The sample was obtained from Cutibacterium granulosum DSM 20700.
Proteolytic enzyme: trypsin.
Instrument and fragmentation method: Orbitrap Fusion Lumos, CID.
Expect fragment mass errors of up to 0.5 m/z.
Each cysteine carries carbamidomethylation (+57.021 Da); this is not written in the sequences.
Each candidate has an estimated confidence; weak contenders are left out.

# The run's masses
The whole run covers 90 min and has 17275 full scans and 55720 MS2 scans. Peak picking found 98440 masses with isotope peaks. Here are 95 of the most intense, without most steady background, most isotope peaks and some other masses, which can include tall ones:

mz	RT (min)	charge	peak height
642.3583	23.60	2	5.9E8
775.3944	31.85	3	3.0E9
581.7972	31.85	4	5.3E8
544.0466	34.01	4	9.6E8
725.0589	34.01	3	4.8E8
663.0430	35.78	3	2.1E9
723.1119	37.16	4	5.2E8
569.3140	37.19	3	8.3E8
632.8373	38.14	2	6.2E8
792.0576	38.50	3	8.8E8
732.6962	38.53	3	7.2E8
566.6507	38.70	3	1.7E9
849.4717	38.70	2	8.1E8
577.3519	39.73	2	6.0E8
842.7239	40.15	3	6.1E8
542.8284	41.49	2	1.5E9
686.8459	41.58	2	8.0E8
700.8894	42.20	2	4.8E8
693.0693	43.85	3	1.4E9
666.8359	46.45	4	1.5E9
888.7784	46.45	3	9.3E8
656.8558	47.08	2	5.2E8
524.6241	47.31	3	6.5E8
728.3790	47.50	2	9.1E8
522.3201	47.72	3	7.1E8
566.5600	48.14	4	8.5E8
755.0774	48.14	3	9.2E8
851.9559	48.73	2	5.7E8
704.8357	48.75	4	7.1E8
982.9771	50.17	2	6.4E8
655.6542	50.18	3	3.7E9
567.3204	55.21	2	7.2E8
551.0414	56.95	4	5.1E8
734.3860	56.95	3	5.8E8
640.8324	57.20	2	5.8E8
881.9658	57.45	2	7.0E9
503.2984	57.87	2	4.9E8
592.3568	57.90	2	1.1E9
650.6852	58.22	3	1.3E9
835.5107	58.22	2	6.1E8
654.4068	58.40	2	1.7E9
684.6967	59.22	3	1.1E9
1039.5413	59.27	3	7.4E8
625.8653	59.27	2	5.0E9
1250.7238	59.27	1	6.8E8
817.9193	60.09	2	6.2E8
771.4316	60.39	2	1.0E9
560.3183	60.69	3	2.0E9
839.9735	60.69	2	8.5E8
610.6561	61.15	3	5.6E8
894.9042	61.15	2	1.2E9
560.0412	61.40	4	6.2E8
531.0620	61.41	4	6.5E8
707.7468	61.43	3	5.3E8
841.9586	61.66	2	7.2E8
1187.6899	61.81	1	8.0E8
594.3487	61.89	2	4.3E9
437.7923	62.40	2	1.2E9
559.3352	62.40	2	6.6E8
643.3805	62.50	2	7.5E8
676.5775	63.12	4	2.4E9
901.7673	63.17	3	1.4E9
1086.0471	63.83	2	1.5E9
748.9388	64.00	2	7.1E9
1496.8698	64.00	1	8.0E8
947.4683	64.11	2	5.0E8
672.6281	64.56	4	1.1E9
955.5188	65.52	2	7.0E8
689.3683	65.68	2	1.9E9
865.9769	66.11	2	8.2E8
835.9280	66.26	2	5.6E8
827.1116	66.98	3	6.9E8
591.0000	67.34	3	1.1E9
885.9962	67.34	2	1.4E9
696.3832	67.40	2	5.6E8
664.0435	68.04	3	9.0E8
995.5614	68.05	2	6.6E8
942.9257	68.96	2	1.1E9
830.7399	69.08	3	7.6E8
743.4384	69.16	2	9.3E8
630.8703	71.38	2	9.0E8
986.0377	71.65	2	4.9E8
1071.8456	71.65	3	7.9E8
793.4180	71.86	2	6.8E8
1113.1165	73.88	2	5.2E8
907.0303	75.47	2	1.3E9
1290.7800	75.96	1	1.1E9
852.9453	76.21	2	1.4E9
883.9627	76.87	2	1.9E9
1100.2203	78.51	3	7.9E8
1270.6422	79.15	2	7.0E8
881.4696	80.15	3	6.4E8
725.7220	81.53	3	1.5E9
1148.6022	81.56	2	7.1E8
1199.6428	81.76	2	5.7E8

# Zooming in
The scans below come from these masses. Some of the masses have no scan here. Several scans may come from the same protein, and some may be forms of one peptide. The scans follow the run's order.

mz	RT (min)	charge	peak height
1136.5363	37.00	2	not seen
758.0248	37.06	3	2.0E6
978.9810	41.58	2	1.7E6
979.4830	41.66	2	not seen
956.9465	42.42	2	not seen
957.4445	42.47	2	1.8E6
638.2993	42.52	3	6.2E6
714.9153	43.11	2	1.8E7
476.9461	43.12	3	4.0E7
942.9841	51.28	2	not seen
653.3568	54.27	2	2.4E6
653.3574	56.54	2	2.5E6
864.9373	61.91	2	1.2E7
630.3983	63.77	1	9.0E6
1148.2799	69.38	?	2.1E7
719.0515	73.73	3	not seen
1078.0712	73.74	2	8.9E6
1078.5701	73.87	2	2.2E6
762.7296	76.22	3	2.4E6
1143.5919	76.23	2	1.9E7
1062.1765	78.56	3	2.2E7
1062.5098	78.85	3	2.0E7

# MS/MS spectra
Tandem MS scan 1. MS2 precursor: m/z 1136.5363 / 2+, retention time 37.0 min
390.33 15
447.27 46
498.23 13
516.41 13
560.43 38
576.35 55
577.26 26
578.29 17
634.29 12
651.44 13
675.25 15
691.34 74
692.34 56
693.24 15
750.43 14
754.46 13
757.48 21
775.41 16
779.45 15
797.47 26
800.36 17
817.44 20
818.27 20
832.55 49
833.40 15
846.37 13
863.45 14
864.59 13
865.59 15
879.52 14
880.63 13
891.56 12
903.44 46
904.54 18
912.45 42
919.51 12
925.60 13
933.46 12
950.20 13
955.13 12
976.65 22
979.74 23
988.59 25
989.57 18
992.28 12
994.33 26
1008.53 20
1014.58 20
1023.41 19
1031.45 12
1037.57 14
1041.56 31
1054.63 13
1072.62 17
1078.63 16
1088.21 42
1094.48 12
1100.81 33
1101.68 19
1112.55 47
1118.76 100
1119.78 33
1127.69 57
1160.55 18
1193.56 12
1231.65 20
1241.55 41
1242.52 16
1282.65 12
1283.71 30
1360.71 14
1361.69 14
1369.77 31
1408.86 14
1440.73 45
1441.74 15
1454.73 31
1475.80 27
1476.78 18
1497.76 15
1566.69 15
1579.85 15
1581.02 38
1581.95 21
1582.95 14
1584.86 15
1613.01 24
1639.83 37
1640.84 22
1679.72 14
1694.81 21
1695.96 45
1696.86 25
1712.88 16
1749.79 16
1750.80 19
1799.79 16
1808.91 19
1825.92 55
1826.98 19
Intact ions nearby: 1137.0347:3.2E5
Labelled peaks: 390.33 is y3, 447.27 is y4, 560.43 is y5, 757.48 is y7-H2O, 775.41 is y7, 779.45 is b8-H2O, 797.47 is b8, 832.55 is y8, 833.40 is y8 isotope, 903.44 is y9, 904.54 is y9 isotope, 912.45 is b9, 1014.58 is y10-NH3, 1041.56 is b10, 1094.48 is b11-H2O, 1112.55 is b11, 1127.69 is precursor-H2O++, 1160.55 is y11, 1231.65 is y12, 1241.55 is b12, 1242.52 is b12 isotope, 1360.71 is y13, 1361.69 is y13 isotope, 1369.77 is b13, 1440.73 is b14, 1441.74 is b14 isotope, 1475.80 is y14, 1476.78 is y14 isotope, 1497.76 is b15, 1566.69 is b16-H2O, 1584.86 is b16, 1694.81 is b17-H2O, 1712.88 is b17, 1808.91 is b18-NH3, 1825.92 is b18, 1826.98 is b18 isotope
Peptide: VSVSTGEHDEAEQAGSQIGWGK
P(correct): 90%

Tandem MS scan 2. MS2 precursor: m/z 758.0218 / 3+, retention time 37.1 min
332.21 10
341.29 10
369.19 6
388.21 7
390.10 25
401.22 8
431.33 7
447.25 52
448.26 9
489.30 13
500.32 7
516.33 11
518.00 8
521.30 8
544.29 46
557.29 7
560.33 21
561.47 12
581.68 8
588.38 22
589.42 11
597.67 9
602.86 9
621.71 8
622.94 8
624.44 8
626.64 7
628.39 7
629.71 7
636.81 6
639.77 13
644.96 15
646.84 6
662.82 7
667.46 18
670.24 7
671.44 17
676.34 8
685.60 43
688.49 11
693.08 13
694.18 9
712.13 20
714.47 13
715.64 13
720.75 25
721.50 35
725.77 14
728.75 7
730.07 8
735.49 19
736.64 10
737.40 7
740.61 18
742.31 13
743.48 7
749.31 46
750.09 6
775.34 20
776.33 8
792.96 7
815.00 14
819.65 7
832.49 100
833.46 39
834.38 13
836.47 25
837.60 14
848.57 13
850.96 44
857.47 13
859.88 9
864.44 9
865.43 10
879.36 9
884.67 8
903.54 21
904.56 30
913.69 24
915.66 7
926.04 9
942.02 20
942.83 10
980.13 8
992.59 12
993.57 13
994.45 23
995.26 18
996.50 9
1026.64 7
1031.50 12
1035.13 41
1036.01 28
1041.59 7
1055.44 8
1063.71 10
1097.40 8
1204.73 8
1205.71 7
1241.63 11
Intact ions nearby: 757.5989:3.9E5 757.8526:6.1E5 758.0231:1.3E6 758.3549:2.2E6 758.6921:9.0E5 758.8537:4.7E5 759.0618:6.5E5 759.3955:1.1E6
The same neutral mass as scan 1, at another charge and at about the same time. The peaks in common include that scan's b10, b12, y3, y4, y5, y7, y8 and y9.
Labelled peaks: 388.21 is y7++, 390.10 is y3, 447.25 is y4, 448.26 is y4 isotope, 521.30 is b10++, 560.33 is y5, 676.34 is b13-H2O++, 685.60 is b13++, 688.49 is y6, 720.75 is b14++, 749.31 is b15++, 775.34 is y7, 776.33 is y7 isotope, 792.96 is b16++, 832.49 is y8, 833.46 is y8 isotope, 903.54 is y9, 913.69 is b18++, 1031.50 is y10, 1035.13 is b20++, 1041.59 is b10, 1063.71 is b21++, 1241.63 is b12
Peptide: VSVSTGEHDEAEQAGSQIGWGK
P(correct): 99%

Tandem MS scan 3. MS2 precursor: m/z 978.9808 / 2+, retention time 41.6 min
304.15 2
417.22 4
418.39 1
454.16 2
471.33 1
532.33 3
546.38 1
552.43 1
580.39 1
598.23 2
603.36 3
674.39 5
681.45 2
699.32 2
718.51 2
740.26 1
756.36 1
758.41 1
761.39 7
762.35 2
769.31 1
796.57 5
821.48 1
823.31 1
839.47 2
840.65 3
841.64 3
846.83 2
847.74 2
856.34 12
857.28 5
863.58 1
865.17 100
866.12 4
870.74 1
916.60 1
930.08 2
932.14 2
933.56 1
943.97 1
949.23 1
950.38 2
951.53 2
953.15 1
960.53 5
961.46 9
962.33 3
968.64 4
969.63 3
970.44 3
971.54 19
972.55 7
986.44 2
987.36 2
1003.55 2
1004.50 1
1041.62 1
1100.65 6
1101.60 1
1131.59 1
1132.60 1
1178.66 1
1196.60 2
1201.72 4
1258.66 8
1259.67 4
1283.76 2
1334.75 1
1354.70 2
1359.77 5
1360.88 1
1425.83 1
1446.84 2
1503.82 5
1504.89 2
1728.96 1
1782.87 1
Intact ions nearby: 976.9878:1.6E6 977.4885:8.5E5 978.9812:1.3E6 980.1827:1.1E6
Labelled peaks: 304.15 is y2, 417.22 is y3, 418.39 is y3 isotope, 532.33 is y4, 603.36 is y5, 674.39 is y6, 681.45 is b7-H2O, 699.32 is b7, 761.39 is y7, 762.35 is y7 isotope, 839.47 is b9-H2O, 865.17 is y17++, 971.54 is y9, 972.55 is y9 isotope, 986.44 is b10, 987.36 is b10 isotope, 1100.65 is y10, 1101.60 is y10 isotope, 1196.60 is b12, 1201.72 is y11, 1258.66 is y12, 1259.67 is y12 isotope, 1354.70 is b14, 1359.77 is y13, 1360.88 is y13 isotope, 1503.82 is y15, 1504.89 is y15 isotope, 1782.87 is b18
Peptide: VEPQGSTGTEPLSAADIER
P(correct): 99%

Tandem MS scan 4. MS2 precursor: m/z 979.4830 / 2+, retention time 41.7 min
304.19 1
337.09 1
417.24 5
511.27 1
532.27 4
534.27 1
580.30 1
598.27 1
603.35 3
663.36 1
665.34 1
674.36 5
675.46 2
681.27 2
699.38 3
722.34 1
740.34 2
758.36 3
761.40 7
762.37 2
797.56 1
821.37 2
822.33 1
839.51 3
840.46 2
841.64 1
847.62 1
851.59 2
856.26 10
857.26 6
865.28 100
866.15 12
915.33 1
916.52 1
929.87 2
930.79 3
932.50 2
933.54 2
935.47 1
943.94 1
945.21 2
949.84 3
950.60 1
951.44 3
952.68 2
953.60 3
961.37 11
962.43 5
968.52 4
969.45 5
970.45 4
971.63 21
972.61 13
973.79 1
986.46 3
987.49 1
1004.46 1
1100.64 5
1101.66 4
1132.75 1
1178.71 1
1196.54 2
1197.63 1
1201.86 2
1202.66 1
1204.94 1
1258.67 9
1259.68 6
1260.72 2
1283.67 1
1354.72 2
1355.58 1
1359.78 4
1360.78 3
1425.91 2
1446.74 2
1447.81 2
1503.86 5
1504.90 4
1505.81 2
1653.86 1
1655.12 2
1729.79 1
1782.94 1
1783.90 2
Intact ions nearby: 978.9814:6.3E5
Labelled peaks: 304.19 is y2, 417.24 is y3, 532.27 is y4, 603.35 is y5, 674.36 is y6, 675.46 is y6 isotope, 699.38 is b7, 761.40 is y7, 762.37 is y7 isotope, 839.51 is b9-H2O, 856.26 is y17-H2O++, 865.28 is y17++, 953.60 is y9-H2O, 968.52 is b10-H2O, 969.45 is b10-NH3, 970.45 is b10-NH3 isotope, 971.63 is y9, 972.61 is y9 isotope, 986.46 is b10, 987.49 is b10 isotope, 1100.64 is y10, 1101.66 is y10 isotope, 1196.54 is b12, 1197.63 is b12 isotope, 1258.67 is y12, 1259.68 is y12 isotope, 1283.67 is b13, 1354.72 is b14, 1355.58 is b14 isotope, 1359.78 is y13, 1360.78 is y13 isotope, 1503.86 is y15, 1504.90 is y15 isotope, 1653.86 is b17
Peptide: VEPQGSTGTEPLSAADIER at M+1
P(correct): 99%

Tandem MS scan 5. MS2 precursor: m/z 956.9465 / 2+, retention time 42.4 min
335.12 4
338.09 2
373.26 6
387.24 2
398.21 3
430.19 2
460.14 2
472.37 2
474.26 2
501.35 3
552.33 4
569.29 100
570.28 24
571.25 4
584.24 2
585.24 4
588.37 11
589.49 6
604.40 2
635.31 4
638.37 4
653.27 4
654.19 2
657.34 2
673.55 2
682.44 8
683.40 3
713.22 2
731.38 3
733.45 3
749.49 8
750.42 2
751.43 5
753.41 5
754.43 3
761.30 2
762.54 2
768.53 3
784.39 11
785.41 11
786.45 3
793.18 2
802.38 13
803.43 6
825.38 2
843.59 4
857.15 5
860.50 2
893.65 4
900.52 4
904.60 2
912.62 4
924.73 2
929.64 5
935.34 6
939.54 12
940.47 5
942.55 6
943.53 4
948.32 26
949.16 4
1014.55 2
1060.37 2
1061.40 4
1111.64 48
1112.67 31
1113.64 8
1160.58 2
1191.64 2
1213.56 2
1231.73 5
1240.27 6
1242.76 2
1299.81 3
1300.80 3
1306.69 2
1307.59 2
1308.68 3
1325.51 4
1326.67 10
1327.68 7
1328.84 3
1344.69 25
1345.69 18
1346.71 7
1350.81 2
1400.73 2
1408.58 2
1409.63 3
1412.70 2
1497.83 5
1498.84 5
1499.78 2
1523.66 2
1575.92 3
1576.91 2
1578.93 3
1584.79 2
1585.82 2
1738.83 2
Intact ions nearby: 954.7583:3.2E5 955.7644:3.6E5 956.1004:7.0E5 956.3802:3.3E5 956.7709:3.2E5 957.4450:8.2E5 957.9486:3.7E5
Labelled peaks: 335.12 is y2, 398.21 is b4-H2O, 552.33 is y4-NH3, 569.29 is y4, 570.28 is y4 isotope, 653.27 is b7-H2O, 682.44 is y5, 683.40 is y5 isotope, 749.49 is y14++, 753.41 is y6, 754.43 is y6 isotope, 784.39 is b8-H2O, 802.38 is b8, 803.43 is b8 isotope, 900.52 is y7, 939.54 is y8-H2O, 948.32 is precursor-H2O++, 1014.55 is y9, 1111.64 is y10, 1112.67 is y10 isotope, 1160.58 is b12, 1213.56 is b13-H2O, 1231.73 is b13, 1299.81 is y12, 1300.80 is y12 isotope, 1326.67 is b14-H2O, 1344.69 is b14, 1345.69 is b14 isotope, 1400.73 is y13, 1497.83 is y14, 1498.84 is y14 isotope, 1578.93 is b16, 1584.79 is y15, 1585.82 is y15 isotope, 1738.83 is b17
Peptide: EAQSPTGMPGGFAIPHCR
P(correct): 99%

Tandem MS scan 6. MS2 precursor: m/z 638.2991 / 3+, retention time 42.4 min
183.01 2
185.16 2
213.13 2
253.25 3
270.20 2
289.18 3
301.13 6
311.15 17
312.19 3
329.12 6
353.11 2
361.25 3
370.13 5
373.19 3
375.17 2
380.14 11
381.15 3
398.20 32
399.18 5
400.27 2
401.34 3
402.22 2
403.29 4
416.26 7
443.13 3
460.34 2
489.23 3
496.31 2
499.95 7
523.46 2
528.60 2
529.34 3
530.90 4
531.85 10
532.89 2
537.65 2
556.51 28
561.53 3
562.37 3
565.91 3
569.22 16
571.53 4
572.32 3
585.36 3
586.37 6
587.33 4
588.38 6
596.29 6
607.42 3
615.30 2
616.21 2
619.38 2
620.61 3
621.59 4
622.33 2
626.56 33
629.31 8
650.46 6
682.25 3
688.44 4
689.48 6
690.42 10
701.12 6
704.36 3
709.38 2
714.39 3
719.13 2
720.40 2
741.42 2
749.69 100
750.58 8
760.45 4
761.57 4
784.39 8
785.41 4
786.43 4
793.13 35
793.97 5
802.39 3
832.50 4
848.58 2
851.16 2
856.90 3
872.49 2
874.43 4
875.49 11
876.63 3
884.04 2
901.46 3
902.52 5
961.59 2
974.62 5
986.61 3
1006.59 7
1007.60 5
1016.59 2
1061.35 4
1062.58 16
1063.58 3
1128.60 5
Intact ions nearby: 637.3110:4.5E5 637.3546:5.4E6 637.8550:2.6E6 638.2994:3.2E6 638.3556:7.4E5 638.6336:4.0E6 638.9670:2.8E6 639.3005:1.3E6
Same neutral mass as scan 5, at another charge and at about the same time. Shared peaks include scan 5's b8, y4, y5 and y14++.
Labelled peaks: 301.13 is a3, 311.15 is b3-H2O, 329.12 is b3, 398.20 is b4-H2O, 416.26 is b4, 556.51 is y10++, 569.22 is y4, 682.25 is y5, 749.69 is y14++, 793.13 is y15++, 802.39 is b8
Peptide: EAQSPTGMPGGFAIPHCR
P(correct): 99%

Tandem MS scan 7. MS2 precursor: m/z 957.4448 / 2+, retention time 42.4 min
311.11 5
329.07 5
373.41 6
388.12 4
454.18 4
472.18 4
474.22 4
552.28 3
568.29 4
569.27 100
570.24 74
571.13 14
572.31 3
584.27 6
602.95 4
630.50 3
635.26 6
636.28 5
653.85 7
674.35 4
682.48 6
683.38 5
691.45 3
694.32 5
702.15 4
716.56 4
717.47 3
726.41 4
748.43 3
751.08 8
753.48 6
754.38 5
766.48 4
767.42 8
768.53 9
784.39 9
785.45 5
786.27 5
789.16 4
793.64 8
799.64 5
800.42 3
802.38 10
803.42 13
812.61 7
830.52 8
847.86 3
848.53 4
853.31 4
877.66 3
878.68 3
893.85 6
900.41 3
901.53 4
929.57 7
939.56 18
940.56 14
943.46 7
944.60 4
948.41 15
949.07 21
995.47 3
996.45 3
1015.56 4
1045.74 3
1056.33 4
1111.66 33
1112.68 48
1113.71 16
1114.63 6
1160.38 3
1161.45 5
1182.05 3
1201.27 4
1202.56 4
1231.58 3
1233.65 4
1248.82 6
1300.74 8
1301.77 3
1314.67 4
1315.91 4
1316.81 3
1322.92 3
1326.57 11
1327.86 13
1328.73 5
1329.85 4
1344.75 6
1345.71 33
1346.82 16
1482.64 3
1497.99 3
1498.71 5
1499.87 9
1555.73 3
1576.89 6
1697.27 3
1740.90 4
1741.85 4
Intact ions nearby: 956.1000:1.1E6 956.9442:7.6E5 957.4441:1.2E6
Labelled peaks: 311.11 is b3-H2O, 329.07 is b3, 388.12 is a4, 454.18 is y3-H2O, 472.18 is y3, 552.28 is y4-NH3, 569.27 is y4, 682.48 is y5, 753.48 is y6, 784.39 is b8-H2O, 802.38 is b8, 900.41 is y7, 939.56 is y8-H2O or b10-NH3, 995.47 is b11-H2O, 1111.66 is y10, 1160.38 is b12, 1231.58 is b13, 1326.57 is b14-H2O, 1344.75 is b14
Peptide: EAQSPTGMPGGFAIPHCR at M+1
P(correct): 90%

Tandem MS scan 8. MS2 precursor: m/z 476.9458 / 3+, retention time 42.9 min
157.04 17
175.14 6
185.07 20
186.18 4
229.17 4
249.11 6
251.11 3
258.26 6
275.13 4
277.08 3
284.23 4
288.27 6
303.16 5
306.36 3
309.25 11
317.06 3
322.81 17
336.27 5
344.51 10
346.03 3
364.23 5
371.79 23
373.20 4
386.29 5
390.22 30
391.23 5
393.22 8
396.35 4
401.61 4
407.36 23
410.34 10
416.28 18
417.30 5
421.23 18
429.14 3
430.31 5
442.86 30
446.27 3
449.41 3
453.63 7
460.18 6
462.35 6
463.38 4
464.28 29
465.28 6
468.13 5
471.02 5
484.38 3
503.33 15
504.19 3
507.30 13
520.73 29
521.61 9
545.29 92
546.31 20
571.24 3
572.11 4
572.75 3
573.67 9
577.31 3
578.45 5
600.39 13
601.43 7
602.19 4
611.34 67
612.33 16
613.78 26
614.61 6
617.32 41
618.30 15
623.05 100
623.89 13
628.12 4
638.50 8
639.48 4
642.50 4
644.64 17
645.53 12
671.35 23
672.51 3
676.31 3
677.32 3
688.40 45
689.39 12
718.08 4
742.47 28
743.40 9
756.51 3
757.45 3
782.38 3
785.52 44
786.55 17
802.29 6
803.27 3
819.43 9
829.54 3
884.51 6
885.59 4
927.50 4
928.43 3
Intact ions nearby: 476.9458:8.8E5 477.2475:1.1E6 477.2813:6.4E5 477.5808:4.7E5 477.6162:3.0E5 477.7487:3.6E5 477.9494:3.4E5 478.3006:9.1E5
Labelled peaks: 157.04 is y1-H2O or a2, 175.14 is y1, 185.07 is b2, 284.23 is b3, 288.27 is y2, 322.81 is y5++, 416.28 is y3, 417.30 is y3 isotope, 442.86 is b8++, 507.30 is b9++, 545.29 is y4, 546.31 is y4 isotope, 573.67 is y9++, 623.05 is y10++, 638.50 is b6, 639.48 is b6 isotope, 644.64 is y5, 785.52 is b7, 786.55 is b7 isotope, 884.51 is b8, 885.59 is b8 isotope
Peptide: ALVKPEFVEQLR
P(correct): 99%

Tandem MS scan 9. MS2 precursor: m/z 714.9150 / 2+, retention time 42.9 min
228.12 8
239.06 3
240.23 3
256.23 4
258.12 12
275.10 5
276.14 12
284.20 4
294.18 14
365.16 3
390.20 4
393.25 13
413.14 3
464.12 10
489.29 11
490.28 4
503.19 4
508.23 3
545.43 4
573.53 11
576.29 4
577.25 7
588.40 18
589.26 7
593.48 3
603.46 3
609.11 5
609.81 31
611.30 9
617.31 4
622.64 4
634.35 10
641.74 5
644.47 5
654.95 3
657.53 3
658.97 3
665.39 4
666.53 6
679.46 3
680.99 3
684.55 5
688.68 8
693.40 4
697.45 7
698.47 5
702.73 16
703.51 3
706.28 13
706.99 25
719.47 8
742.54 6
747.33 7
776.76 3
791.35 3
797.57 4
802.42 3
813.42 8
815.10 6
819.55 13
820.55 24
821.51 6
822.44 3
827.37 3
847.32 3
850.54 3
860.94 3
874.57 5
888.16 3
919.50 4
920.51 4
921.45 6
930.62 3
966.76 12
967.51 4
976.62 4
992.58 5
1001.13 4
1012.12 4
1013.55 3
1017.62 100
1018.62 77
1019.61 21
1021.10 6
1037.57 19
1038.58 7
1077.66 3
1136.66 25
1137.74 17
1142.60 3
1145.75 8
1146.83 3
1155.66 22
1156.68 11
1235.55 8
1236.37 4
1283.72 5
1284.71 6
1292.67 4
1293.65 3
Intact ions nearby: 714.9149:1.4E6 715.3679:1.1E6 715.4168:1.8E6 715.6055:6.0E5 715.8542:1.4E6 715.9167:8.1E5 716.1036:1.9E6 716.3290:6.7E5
Same neutral mass as scan 8, in a different charge state and at about the same time. Recurring here: scan 8's b3, y4, y5 and y9++.
Labelled peaks: 256.23 is a3, 284.20 is b3, 393.25 is b7++, 545.43 is y4, 573.53 is y9++, 644.47 is y5, 791.35 is y6, 920.51 is y7, 1013.55 is b9, 1017.62 is y8, 1018.62 is y8 isotope, 1145.75 is y9, 1146.83 is y9 isotope
Peptide: ALVKPEFVEQLR
P(correct): 99%

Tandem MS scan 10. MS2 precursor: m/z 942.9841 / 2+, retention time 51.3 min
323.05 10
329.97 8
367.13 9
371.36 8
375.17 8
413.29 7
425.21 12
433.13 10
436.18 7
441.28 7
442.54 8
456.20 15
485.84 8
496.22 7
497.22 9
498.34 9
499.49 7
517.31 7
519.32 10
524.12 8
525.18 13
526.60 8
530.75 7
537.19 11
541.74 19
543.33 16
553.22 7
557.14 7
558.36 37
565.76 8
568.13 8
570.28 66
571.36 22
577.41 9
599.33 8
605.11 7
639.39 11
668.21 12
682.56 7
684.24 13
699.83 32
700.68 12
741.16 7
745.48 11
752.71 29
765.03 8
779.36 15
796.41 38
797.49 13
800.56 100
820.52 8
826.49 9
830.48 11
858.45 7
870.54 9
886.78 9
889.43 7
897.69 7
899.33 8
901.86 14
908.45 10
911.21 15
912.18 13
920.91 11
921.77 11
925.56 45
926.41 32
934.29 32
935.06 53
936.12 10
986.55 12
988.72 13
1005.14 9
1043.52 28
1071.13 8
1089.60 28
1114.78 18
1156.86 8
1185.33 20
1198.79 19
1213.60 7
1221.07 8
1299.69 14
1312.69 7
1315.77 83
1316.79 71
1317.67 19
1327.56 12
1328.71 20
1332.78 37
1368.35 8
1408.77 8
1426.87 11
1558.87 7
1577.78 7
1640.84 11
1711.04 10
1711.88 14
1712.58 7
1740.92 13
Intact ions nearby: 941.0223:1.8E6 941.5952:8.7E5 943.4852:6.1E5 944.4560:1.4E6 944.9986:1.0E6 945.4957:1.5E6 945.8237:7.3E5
Labelled peaks: 371.36 is y4-NH3, 413.29 is a4, 441.28 is b4, 485.84 is y10-H2O++, 553.22 is b5-NH3, 558.36 is y6, 570.28 is b5, 571.36 is b5 isotope, 639.39 is a6, 699.83 is b13++, 779.36 is b7-NH3, 796.41 is b7, 797.49 is b7 isotope, 934.29 is precursor-H2O++, 1089.60 is y11, 1299.69 is a12, 1315.77 is y13, 1316.79 is y13 isotope, 1327.56 is b12, 1558.87 is y15, 1640.84 is y16-NH3, 1711.88 is y17-NH3
Peptide: RAVNEPETMVAEAVAAAR
P(correct): 99%

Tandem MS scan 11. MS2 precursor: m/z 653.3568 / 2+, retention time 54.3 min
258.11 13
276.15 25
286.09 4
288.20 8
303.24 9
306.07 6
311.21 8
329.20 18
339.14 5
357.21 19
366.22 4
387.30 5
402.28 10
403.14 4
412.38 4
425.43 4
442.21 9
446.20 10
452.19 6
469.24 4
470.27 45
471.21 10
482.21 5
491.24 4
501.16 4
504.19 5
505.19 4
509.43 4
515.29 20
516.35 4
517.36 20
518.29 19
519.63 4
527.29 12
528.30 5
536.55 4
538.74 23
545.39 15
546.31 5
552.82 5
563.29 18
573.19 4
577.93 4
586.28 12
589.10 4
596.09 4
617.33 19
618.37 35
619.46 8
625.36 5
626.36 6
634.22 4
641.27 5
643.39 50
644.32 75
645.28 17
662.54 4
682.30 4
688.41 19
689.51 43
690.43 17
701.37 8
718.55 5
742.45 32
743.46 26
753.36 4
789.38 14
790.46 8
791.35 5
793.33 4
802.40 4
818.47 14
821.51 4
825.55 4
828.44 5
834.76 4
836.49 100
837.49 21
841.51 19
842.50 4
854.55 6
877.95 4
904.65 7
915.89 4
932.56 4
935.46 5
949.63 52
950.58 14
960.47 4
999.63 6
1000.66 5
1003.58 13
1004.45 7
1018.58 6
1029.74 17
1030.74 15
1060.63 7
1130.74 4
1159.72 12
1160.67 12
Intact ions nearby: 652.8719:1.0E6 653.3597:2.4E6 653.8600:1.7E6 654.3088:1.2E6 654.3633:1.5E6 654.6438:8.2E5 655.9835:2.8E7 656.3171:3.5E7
Labelled peaks: 258.11 is b3, 303.24 is y3, 329.20 is a4, 339.14 is b4-H2O, 357.21 is b4, 402.28 is y4, 403.14 is y4 isotope, 442.21 is a5, 452.19 is b5-H2O, 470.27 is b5, 471.21 is b5 isotope, 517.36 is y5, 617.33 is b6, 618.37 is y6, 619.46 is y6 isotope, 644.32 is precursor-H2O++, 688.41 is b7, 689.51 is y7, 690.43 is y7 isotope, 789.38 is b8, 790.46 is b8 isotope, 818.47 is y8-H2O, 836.49 is y8, 837.49 is y8 isotope, 932.56 is y9-NH3, 949.63 is y9, 950.58 is y9 isotope, 1003.58 is b10, 1004.45 is b10 isotope, 1060.63 is b11, 1159.72 is b12
Peptide: ADAVIFATDVGVK
P(correct): 99%

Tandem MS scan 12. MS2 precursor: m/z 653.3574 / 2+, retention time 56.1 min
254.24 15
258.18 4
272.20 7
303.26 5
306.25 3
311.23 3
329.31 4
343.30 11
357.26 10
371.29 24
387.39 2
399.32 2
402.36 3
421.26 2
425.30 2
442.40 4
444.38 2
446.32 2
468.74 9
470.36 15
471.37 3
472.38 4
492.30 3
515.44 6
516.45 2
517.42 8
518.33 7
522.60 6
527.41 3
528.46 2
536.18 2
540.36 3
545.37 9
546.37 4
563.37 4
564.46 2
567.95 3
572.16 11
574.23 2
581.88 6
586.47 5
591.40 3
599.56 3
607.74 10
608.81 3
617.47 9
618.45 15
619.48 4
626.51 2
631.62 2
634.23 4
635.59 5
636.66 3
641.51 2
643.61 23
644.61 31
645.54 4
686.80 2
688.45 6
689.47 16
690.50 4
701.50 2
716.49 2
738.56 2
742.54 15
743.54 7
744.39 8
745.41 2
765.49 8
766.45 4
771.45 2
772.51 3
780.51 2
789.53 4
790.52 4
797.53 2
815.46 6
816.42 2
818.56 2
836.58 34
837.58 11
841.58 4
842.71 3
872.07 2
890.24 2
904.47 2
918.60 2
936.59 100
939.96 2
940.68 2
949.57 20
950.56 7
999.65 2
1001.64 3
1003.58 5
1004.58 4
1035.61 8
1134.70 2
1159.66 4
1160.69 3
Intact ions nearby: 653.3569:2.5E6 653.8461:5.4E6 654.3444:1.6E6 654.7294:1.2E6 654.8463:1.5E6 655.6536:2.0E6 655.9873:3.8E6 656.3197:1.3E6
The same precursor as scan 11, but 2 min later. Recurring here: scan 11's b12, y3, y4, y5, y6, y7, y8 and y9.
Labelled peaks: 258.18 is b3, 303.26 is y3, 329.31 is a4, 357.26 is b4, 402.36 is y4, 442.40 is a5, 470.36 is b5, 471.37 is b5 isotope, 517.42 is y5, 617.47 is b6, 618.45 is y6, 619.48 is y6 isotope, 644.61 is precursor-H2O++, 688.45 is b7, 689.47 is y7, 690.50 is y7 isotope, 771.45 is b8-H2O, 789.53 is b8, 818.56 is y8-H2O, 836.58 is y8, 837.58 is y8 isotope, 904.47 is b9, 949.57 is y9, 950.56 is y9 isotope, 1003.58 is b10, 1004.58 is b10 isotope, 1159.66 is b12, 1160.69 is b12 isotope
Peptide: ADAVIFATDVGVK
P(correct): 99%

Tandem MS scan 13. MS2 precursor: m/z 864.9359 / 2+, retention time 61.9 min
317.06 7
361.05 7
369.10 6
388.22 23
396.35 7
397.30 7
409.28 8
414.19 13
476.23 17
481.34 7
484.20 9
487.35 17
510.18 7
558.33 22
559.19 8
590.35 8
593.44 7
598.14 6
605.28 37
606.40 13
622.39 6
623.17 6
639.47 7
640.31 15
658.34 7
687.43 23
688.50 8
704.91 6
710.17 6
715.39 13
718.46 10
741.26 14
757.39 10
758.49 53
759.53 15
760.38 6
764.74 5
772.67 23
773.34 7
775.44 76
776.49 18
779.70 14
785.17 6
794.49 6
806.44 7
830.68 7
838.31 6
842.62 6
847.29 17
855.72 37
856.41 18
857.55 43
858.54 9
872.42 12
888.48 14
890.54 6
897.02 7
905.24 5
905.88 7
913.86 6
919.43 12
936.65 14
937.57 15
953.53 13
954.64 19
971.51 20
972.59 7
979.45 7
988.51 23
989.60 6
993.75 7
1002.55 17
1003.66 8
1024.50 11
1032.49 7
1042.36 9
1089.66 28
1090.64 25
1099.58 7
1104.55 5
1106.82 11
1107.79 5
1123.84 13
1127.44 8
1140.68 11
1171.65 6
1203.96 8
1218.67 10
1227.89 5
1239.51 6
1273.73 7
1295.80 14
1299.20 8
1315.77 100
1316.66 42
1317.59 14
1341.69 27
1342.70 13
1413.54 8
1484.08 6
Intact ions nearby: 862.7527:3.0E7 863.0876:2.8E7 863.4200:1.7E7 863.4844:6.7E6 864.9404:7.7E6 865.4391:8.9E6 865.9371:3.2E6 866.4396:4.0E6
Relative to scan 10, the neutral mass is about 156.10 Da lighter. Recurring here: that scan's y6, y11 and y13. Shifted by that mass: scan 10's b5 to 414.19 (b4 here), b7 to 640.31 (b6 here), b12 to 1171.65 (b11 here).
Labelled peaks: 388.22 is y4, 396.35 is b4-H2O, 397.30 is b4-NH3, 414.19 is b4, 487.35 is y5, 558.33 is y6, 559.19 is y6 isotope, 622.39 is b6-H2O, 640.31 is b6, 658.34 is y13++, 687.43 is y7, 688.50 is y7 isotope, 741.26 is b7, 758.49 is y8, 759.53 is y8 isotope, 855.72 is precursor-H2O++, 857.55 is y9, 858.54 is y9 isotope, 872.42 is b8, 953.53 is b9-H2O, 971.51 is b9, 972.59 is b9 isotope, 988.51 is y10, 989.60 is y10 isotope, 1024.50 is b10-H2O, 1089.66 is y11, 1171.65 is b11, 1218.67 is y12, 1315.77 is y13, 1316.66 is y13 isotope, 1341.69 is b13, 1342.70 is b13 isotope
Peptide: AVNEPETMVAEAVAAAR
P(correct): 99%

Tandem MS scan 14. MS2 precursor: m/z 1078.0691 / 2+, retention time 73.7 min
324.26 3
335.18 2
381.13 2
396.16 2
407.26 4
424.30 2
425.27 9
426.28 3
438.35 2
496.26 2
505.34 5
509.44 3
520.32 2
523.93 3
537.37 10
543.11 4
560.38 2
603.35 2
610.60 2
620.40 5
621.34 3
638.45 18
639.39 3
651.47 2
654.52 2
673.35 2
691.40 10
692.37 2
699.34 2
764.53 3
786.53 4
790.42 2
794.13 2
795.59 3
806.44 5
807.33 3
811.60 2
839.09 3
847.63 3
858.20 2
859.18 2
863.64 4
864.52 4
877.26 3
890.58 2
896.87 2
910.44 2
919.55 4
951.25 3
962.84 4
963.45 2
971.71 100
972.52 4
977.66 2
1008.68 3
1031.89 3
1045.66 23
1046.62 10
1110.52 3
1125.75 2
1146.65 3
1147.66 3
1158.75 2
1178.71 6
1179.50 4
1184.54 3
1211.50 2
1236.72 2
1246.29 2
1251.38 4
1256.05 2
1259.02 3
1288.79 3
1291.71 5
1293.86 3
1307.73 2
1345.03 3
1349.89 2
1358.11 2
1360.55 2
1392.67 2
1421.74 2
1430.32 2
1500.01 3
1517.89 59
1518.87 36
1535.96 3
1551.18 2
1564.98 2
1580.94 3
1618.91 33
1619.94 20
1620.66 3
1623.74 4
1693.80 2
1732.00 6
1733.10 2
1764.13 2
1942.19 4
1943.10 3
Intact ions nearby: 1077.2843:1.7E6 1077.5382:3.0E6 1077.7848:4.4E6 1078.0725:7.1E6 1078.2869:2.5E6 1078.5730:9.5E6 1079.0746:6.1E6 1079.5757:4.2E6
Labelled peaks: 335.18 is y3, 407.26 is b4-NH3, 424.30 is b4, 505.34 is y5, 509.44 is a5, 520.32 is b5-NH3, 537.37 is b5, 603.35 is y6-NH3, 638.45 is b6, 639.39 is b6 isotope, 673.35 is y7-H2O, 691.40 is y7, 692.37 is y7 isotope, 806.44 is y8, 807.33 is y8 isotope, 847.63 is b8-NH3, 864.52 is b8, 919.55 is y9, 971.71 is y18++, 977.66 is b9, 1178.71 is y11, 1236.72 is b11, 1291.71 is y12, 1349.89 is b12, 1517.89 is y14, 1518.87 is y14 isotope, 1535.96 is b14, 1618.91 is y15, 1619.94 is y15 isotope, 1732.00 is y16, 1733.10 is y16 isotope, 1764.13 is b16, 1942.19 is y18, 1943.10 is y18 isotope
Peptide: NVPLITPELVCLDADLGSTK
P(correct): 99%

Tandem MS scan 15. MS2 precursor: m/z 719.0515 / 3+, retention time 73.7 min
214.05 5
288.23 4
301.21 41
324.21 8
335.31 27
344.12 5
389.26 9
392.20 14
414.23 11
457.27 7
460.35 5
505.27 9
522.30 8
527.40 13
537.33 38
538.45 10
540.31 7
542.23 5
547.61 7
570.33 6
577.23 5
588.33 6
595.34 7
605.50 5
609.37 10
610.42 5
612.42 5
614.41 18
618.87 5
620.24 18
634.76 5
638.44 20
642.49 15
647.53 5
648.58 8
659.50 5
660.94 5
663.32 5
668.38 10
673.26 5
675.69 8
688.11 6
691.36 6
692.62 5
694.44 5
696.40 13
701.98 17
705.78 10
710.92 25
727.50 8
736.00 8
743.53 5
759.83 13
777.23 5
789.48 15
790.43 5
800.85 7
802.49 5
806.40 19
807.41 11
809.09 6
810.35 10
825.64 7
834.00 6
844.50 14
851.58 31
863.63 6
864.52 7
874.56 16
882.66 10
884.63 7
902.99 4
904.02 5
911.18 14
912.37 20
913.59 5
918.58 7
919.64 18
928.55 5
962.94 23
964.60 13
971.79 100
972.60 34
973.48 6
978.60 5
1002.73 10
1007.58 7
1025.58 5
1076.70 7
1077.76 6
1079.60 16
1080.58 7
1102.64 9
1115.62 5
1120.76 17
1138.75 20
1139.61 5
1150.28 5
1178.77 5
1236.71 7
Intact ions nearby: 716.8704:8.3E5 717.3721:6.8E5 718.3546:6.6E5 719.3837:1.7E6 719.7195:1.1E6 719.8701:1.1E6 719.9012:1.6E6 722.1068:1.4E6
The same neutral mass as scan 14, in a different charge state and at about the same time. Shared peaks include that scan's b8, b11, y3, y5, y7, y8, y9 and y18++.
Labelled peaks: 214.05 is b2, 335.31 is y3, 392.20 is y4, 505.27 is y5, 537.33 is b5, 538.45 is b5 isotope, 540.31 is y10++, 620.24 is y6, 638.44 is b6, 675.69 is b12++, 691.36 is y7, 701.98 is y13-H2O++, 710.92 is y13++, 789.48 is y8-NH3, 790.43 is y8-NH3 isotope, 806.40 is y8, 807.41 is y8 isotope, 810.35 is y15++, 864.52 is b8, 882.66 is b16++, 911.18 is b17++, 919.64 is y9, 971.79 is y18++, 1076.70 is b10, 1079.60 is y10, 1080.58 is y10 isotope, 1236.71 is b11
Peptide: NVPLITPELVCLDADLGSTK
P(correct): 99%

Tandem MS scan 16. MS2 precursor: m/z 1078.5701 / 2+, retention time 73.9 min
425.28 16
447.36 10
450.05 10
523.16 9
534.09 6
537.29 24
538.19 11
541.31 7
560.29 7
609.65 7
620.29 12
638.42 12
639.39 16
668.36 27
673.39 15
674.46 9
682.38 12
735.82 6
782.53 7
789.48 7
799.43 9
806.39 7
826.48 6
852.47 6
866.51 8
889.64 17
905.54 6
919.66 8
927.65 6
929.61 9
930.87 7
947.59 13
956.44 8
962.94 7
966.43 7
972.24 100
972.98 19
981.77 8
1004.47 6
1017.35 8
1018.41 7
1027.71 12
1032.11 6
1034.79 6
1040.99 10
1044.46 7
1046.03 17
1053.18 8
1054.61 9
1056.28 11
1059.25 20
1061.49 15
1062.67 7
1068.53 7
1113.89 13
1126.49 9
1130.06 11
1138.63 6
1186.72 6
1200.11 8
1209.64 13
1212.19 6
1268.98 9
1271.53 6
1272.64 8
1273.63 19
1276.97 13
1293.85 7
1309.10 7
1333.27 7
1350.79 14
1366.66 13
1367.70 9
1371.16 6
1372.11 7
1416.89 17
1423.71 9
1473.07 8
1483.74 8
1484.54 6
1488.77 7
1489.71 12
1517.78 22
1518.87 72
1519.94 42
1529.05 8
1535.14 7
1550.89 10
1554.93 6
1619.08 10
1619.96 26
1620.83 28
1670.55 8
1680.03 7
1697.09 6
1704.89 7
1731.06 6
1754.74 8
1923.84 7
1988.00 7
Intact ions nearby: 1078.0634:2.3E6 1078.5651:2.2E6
Labelled peaks: 425.28 is b4, 620.29 is y6, 639.39 is b6, 673.39 is y7-H2O, 674.46 is y7-H2O isotope, 789.48 is y8-NH3, 806.39 is y8, 866.51 is y16++, 919.66 is y9, 1061.49 is y10-H2O, 1062.67 is y10-H2O isotope, 1209.64 is a11, 1273.63 is y12-H2O, 1350.79 is b12, 1517.78 is y14, 1518.87 is b14-H2O, 1519.94 is b14-H2O isotope
Peptide: N(deam)VPLITPELVCLDADLGSTK
P(correct): 50%
Could also be: GLVAHQEVLFGSEGETLTIR, 10%; NVPLITPELVCLDADLGSTK at M+1, 5%; other, 35%

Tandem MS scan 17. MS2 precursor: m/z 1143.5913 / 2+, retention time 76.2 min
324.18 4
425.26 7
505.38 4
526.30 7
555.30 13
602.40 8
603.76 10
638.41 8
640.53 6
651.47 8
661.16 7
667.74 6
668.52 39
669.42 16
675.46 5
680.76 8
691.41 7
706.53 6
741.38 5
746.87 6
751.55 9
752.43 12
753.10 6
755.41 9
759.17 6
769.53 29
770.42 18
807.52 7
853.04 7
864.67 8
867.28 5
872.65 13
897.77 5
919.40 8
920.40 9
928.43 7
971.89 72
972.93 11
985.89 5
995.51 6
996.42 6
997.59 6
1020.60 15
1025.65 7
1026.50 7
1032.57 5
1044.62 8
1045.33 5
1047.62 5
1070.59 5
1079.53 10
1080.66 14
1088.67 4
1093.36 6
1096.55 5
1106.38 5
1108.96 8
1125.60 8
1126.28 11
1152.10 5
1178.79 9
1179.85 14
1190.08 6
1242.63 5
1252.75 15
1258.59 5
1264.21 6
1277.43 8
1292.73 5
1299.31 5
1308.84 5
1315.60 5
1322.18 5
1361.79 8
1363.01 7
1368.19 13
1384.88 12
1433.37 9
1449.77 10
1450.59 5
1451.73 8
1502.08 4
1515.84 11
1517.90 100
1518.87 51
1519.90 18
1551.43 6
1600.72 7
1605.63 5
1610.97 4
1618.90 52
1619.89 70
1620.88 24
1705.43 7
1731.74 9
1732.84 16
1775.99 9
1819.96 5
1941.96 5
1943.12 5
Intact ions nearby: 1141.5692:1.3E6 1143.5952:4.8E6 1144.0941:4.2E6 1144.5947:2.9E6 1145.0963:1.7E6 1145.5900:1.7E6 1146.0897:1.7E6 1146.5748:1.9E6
Relative to scan 15, this peptide measures about 131.04 Da heavier. Shared peaks include scan 15's y5, y7, y9, y10 and y18++. Moved by the same mass: scan 15's b5 to 668.52 (b6 here), b6 to 769.53 (b7 here), b8 to 995.51 (b9 here).
Labelled peaks: 425.26 is b4-NH3, 505.38 is y5, 555.30 is b5, 602.40 is y6-H2O, 640.53 is a6, 651.47 is b6-NH3, 668.52 is b6, 669.42 is b6 isotope, 691.41 is y7, 741.38 is a7, 751.55 is b7-H2O, 752.43 is b7-NH3, 769.53 is b7, 770.42 is b7 isotope, 919.40 is y9, 971.89 is y18++, 995.51 is b9, 1079.53 is y10, 1080.66 is a10, 1178.79 is y11, 1179.85 is a11, 1517.90 is y14, 1518.87 is y14 isotope, 1618.90 is y15, 1731.74 is y16
Peptide: MNVPLITPELVCLDADLGSTK
P(correct): 99%

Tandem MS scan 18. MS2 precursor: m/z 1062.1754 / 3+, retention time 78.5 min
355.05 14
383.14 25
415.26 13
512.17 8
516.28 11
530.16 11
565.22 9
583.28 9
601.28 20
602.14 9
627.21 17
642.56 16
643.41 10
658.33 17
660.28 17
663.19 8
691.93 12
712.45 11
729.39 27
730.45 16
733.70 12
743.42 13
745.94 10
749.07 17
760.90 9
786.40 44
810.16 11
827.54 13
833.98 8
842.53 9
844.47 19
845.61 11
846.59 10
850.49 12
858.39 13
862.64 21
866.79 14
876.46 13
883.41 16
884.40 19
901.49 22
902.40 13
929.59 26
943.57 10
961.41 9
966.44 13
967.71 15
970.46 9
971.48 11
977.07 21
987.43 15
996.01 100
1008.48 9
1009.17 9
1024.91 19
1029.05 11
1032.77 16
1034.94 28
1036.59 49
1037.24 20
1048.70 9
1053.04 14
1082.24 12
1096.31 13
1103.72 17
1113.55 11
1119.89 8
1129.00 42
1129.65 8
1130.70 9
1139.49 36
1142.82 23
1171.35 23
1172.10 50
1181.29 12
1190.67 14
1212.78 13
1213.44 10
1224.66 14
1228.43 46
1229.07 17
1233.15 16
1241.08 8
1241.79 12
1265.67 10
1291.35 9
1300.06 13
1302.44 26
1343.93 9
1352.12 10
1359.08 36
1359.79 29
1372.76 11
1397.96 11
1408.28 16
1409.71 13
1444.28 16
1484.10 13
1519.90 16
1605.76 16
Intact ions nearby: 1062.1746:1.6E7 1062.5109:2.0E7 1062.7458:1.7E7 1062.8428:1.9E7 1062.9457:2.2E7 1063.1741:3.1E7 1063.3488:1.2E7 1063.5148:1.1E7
Labelled peaks: 415.26 is y3, 530.16 is y4, 583.28 is b6 or y5-H2O, 601.28 is y5, 602.14 is y5 isotope, 658.33 is y6, 712.45 is b7-H2O, 729.39 is y7, 786.40 is y8, 810.16 is y16++, 844.47 is b8, 845.61 is b8 isotope, 901.49 is b9, 902.40 is b9 isotope, 1029.05 is b20++, 1036.59 is y21++, 1113.55 is b11, 1142.82 is y23++, 1171.35 is y24++, 1228.43 is y25++ or b25++, 1359.08 is y27++, 1372.76 is y14, 1444.28 is y29++, 1519.90 is b31++
Peptide: LSPAVDFNGPDGPADLVFMIAAAEGAGADHMK
P(correct): 99%

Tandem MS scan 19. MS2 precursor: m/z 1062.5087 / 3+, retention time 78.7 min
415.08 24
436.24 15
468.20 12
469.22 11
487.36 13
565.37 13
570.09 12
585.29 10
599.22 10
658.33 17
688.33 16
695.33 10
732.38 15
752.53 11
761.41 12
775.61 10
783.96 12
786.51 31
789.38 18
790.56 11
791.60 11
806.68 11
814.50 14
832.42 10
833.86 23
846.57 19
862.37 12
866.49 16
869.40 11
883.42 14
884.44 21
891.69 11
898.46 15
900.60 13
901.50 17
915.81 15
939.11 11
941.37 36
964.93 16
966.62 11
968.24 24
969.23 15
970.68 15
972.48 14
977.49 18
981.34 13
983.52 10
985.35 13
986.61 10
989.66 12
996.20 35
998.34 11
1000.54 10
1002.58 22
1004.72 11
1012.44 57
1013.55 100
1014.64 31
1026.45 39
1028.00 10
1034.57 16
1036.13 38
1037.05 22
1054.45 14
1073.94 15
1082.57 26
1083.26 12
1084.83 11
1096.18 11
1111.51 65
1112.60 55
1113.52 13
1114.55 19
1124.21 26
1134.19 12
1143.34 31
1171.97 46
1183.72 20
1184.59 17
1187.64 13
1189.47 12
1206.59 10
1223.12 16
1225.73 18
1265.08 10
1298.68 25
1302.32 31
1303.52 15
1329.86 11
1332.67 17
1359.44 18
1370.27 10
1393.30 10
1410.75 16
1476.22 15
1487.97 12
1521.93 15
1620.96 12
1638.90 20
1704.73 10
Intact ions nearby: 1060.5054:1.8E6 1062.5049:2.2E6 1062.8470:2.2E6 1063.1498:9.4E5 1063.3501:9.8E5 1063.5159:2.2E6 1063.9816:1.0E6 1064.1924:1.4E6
Labelled peaks: -
Peptide: not identified

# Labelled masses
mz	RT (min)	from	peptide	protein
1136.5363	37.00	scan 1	VSVSTGEHDEAEQAGSQIGWGK	PTS lactose transporter subunit IIC (A0A9X5R0Q2)
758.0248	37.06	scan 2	VSVSTGEHDEAEQAGSQIGWGK	PTS lactose transporter subunit IIC (A0A9X5R0Q2)
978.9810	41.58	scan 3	VEPQGSTGTEPLSAADIER	PTS lactose transporter subunit IIC (A0A9X5R0Q2)
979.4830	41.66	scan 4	VEPQGSTGTEPLSAADIER at M+1	PTS lactose transporter subunit IIC (A0A9X5R0Q2)
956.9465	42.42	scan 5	EAQSPTGMPGGFAIPHCR	PTS lactose transporter subunit IIC (A0A9X5R0Q2)
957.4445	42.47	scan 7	EAQSPTGMPGGFAIPHCR at M+1	PTS lactose transporter subunit IIC (A0A9X5R0Q2)
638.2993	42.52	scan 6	EAQSPTGMPGGFAIPHCR	PTS lactose transporter subunit IIC (A0A9X5R0Q2)
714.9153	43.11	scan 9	ALVKPEFVEQLR	PTS lactose transporter subunit IIC (A0A9X5R0Q2)
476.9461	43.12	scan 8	ALVKPEFVEQLR	PTS lactose transporter subunit IIC (A0A9X5R0Q2)
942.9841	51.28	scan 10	RAVNEPETMVAEAVAAAR	PTS lactose transporter subunit IIC (A0A9X5R0Q2)
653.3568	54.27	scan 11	ADAVIFATDVGVK	PTS lactose transporter subunit IIC (A0A9X5R0Q2)
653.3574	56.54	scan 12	ADAVIFATDVGVK	PTS lactose transporter subunit IIC (A0A9X5R0Q2)
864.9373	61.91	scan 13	AVNEPETMVAEAVAAAR	PTS lactose transporter subunit IIC (A0A9X5R0Q2)
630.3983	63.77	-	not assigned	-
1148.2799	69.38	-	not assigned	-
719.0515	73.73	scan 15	NVPLITPELVCLDADLGSTK	PTS lactose transporter subunit IIC (A0A9X5R0Q2)
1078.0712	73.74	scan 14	NVPLITPELVCLDADLGSTK	PTS lactose transporter subunit IIC (A0A9X5R0Q2)
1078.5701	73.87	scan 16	N(deam)VPLITPELVCLDADLGSTK (only a guess)	PTS lactose transporter subunit IIC (A0A9X5R0Q2), if the peptide is right
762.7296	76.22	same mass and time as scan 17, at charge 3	MNVPLITPELVCLDADLGSTK	PTS lactose transporter subunit IIC (A0A9X5R0Q2)
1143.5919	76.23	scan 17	MNVPLITPELVCLDADLGSTK	PTS lactose transporter subunit IIC (A0A9X5R0Q2)
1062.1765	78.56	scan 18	LSPAVDFNGPDGPADLVFMIAAAEGAGADHMK	PTS lactose transporter subunit IIC (A0A9X5R0Q2)
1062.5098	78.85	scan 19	not assigned	-

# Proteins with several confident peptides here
- Scans 1, 2, 3, 4, 5, 6, 7, 8, 9, 10, 11, 12, 13, 14, 15, 17 and 18: 10 peptides of PTS lactose transporter subunit IIC (L860_08825, A0A9X5R0Q2). These scans cover residues 1-21, 51-68, 82-113, 121-132, 240-271, 288-305 and 312-333 of its 699 residues. Scan 16 may belong here too.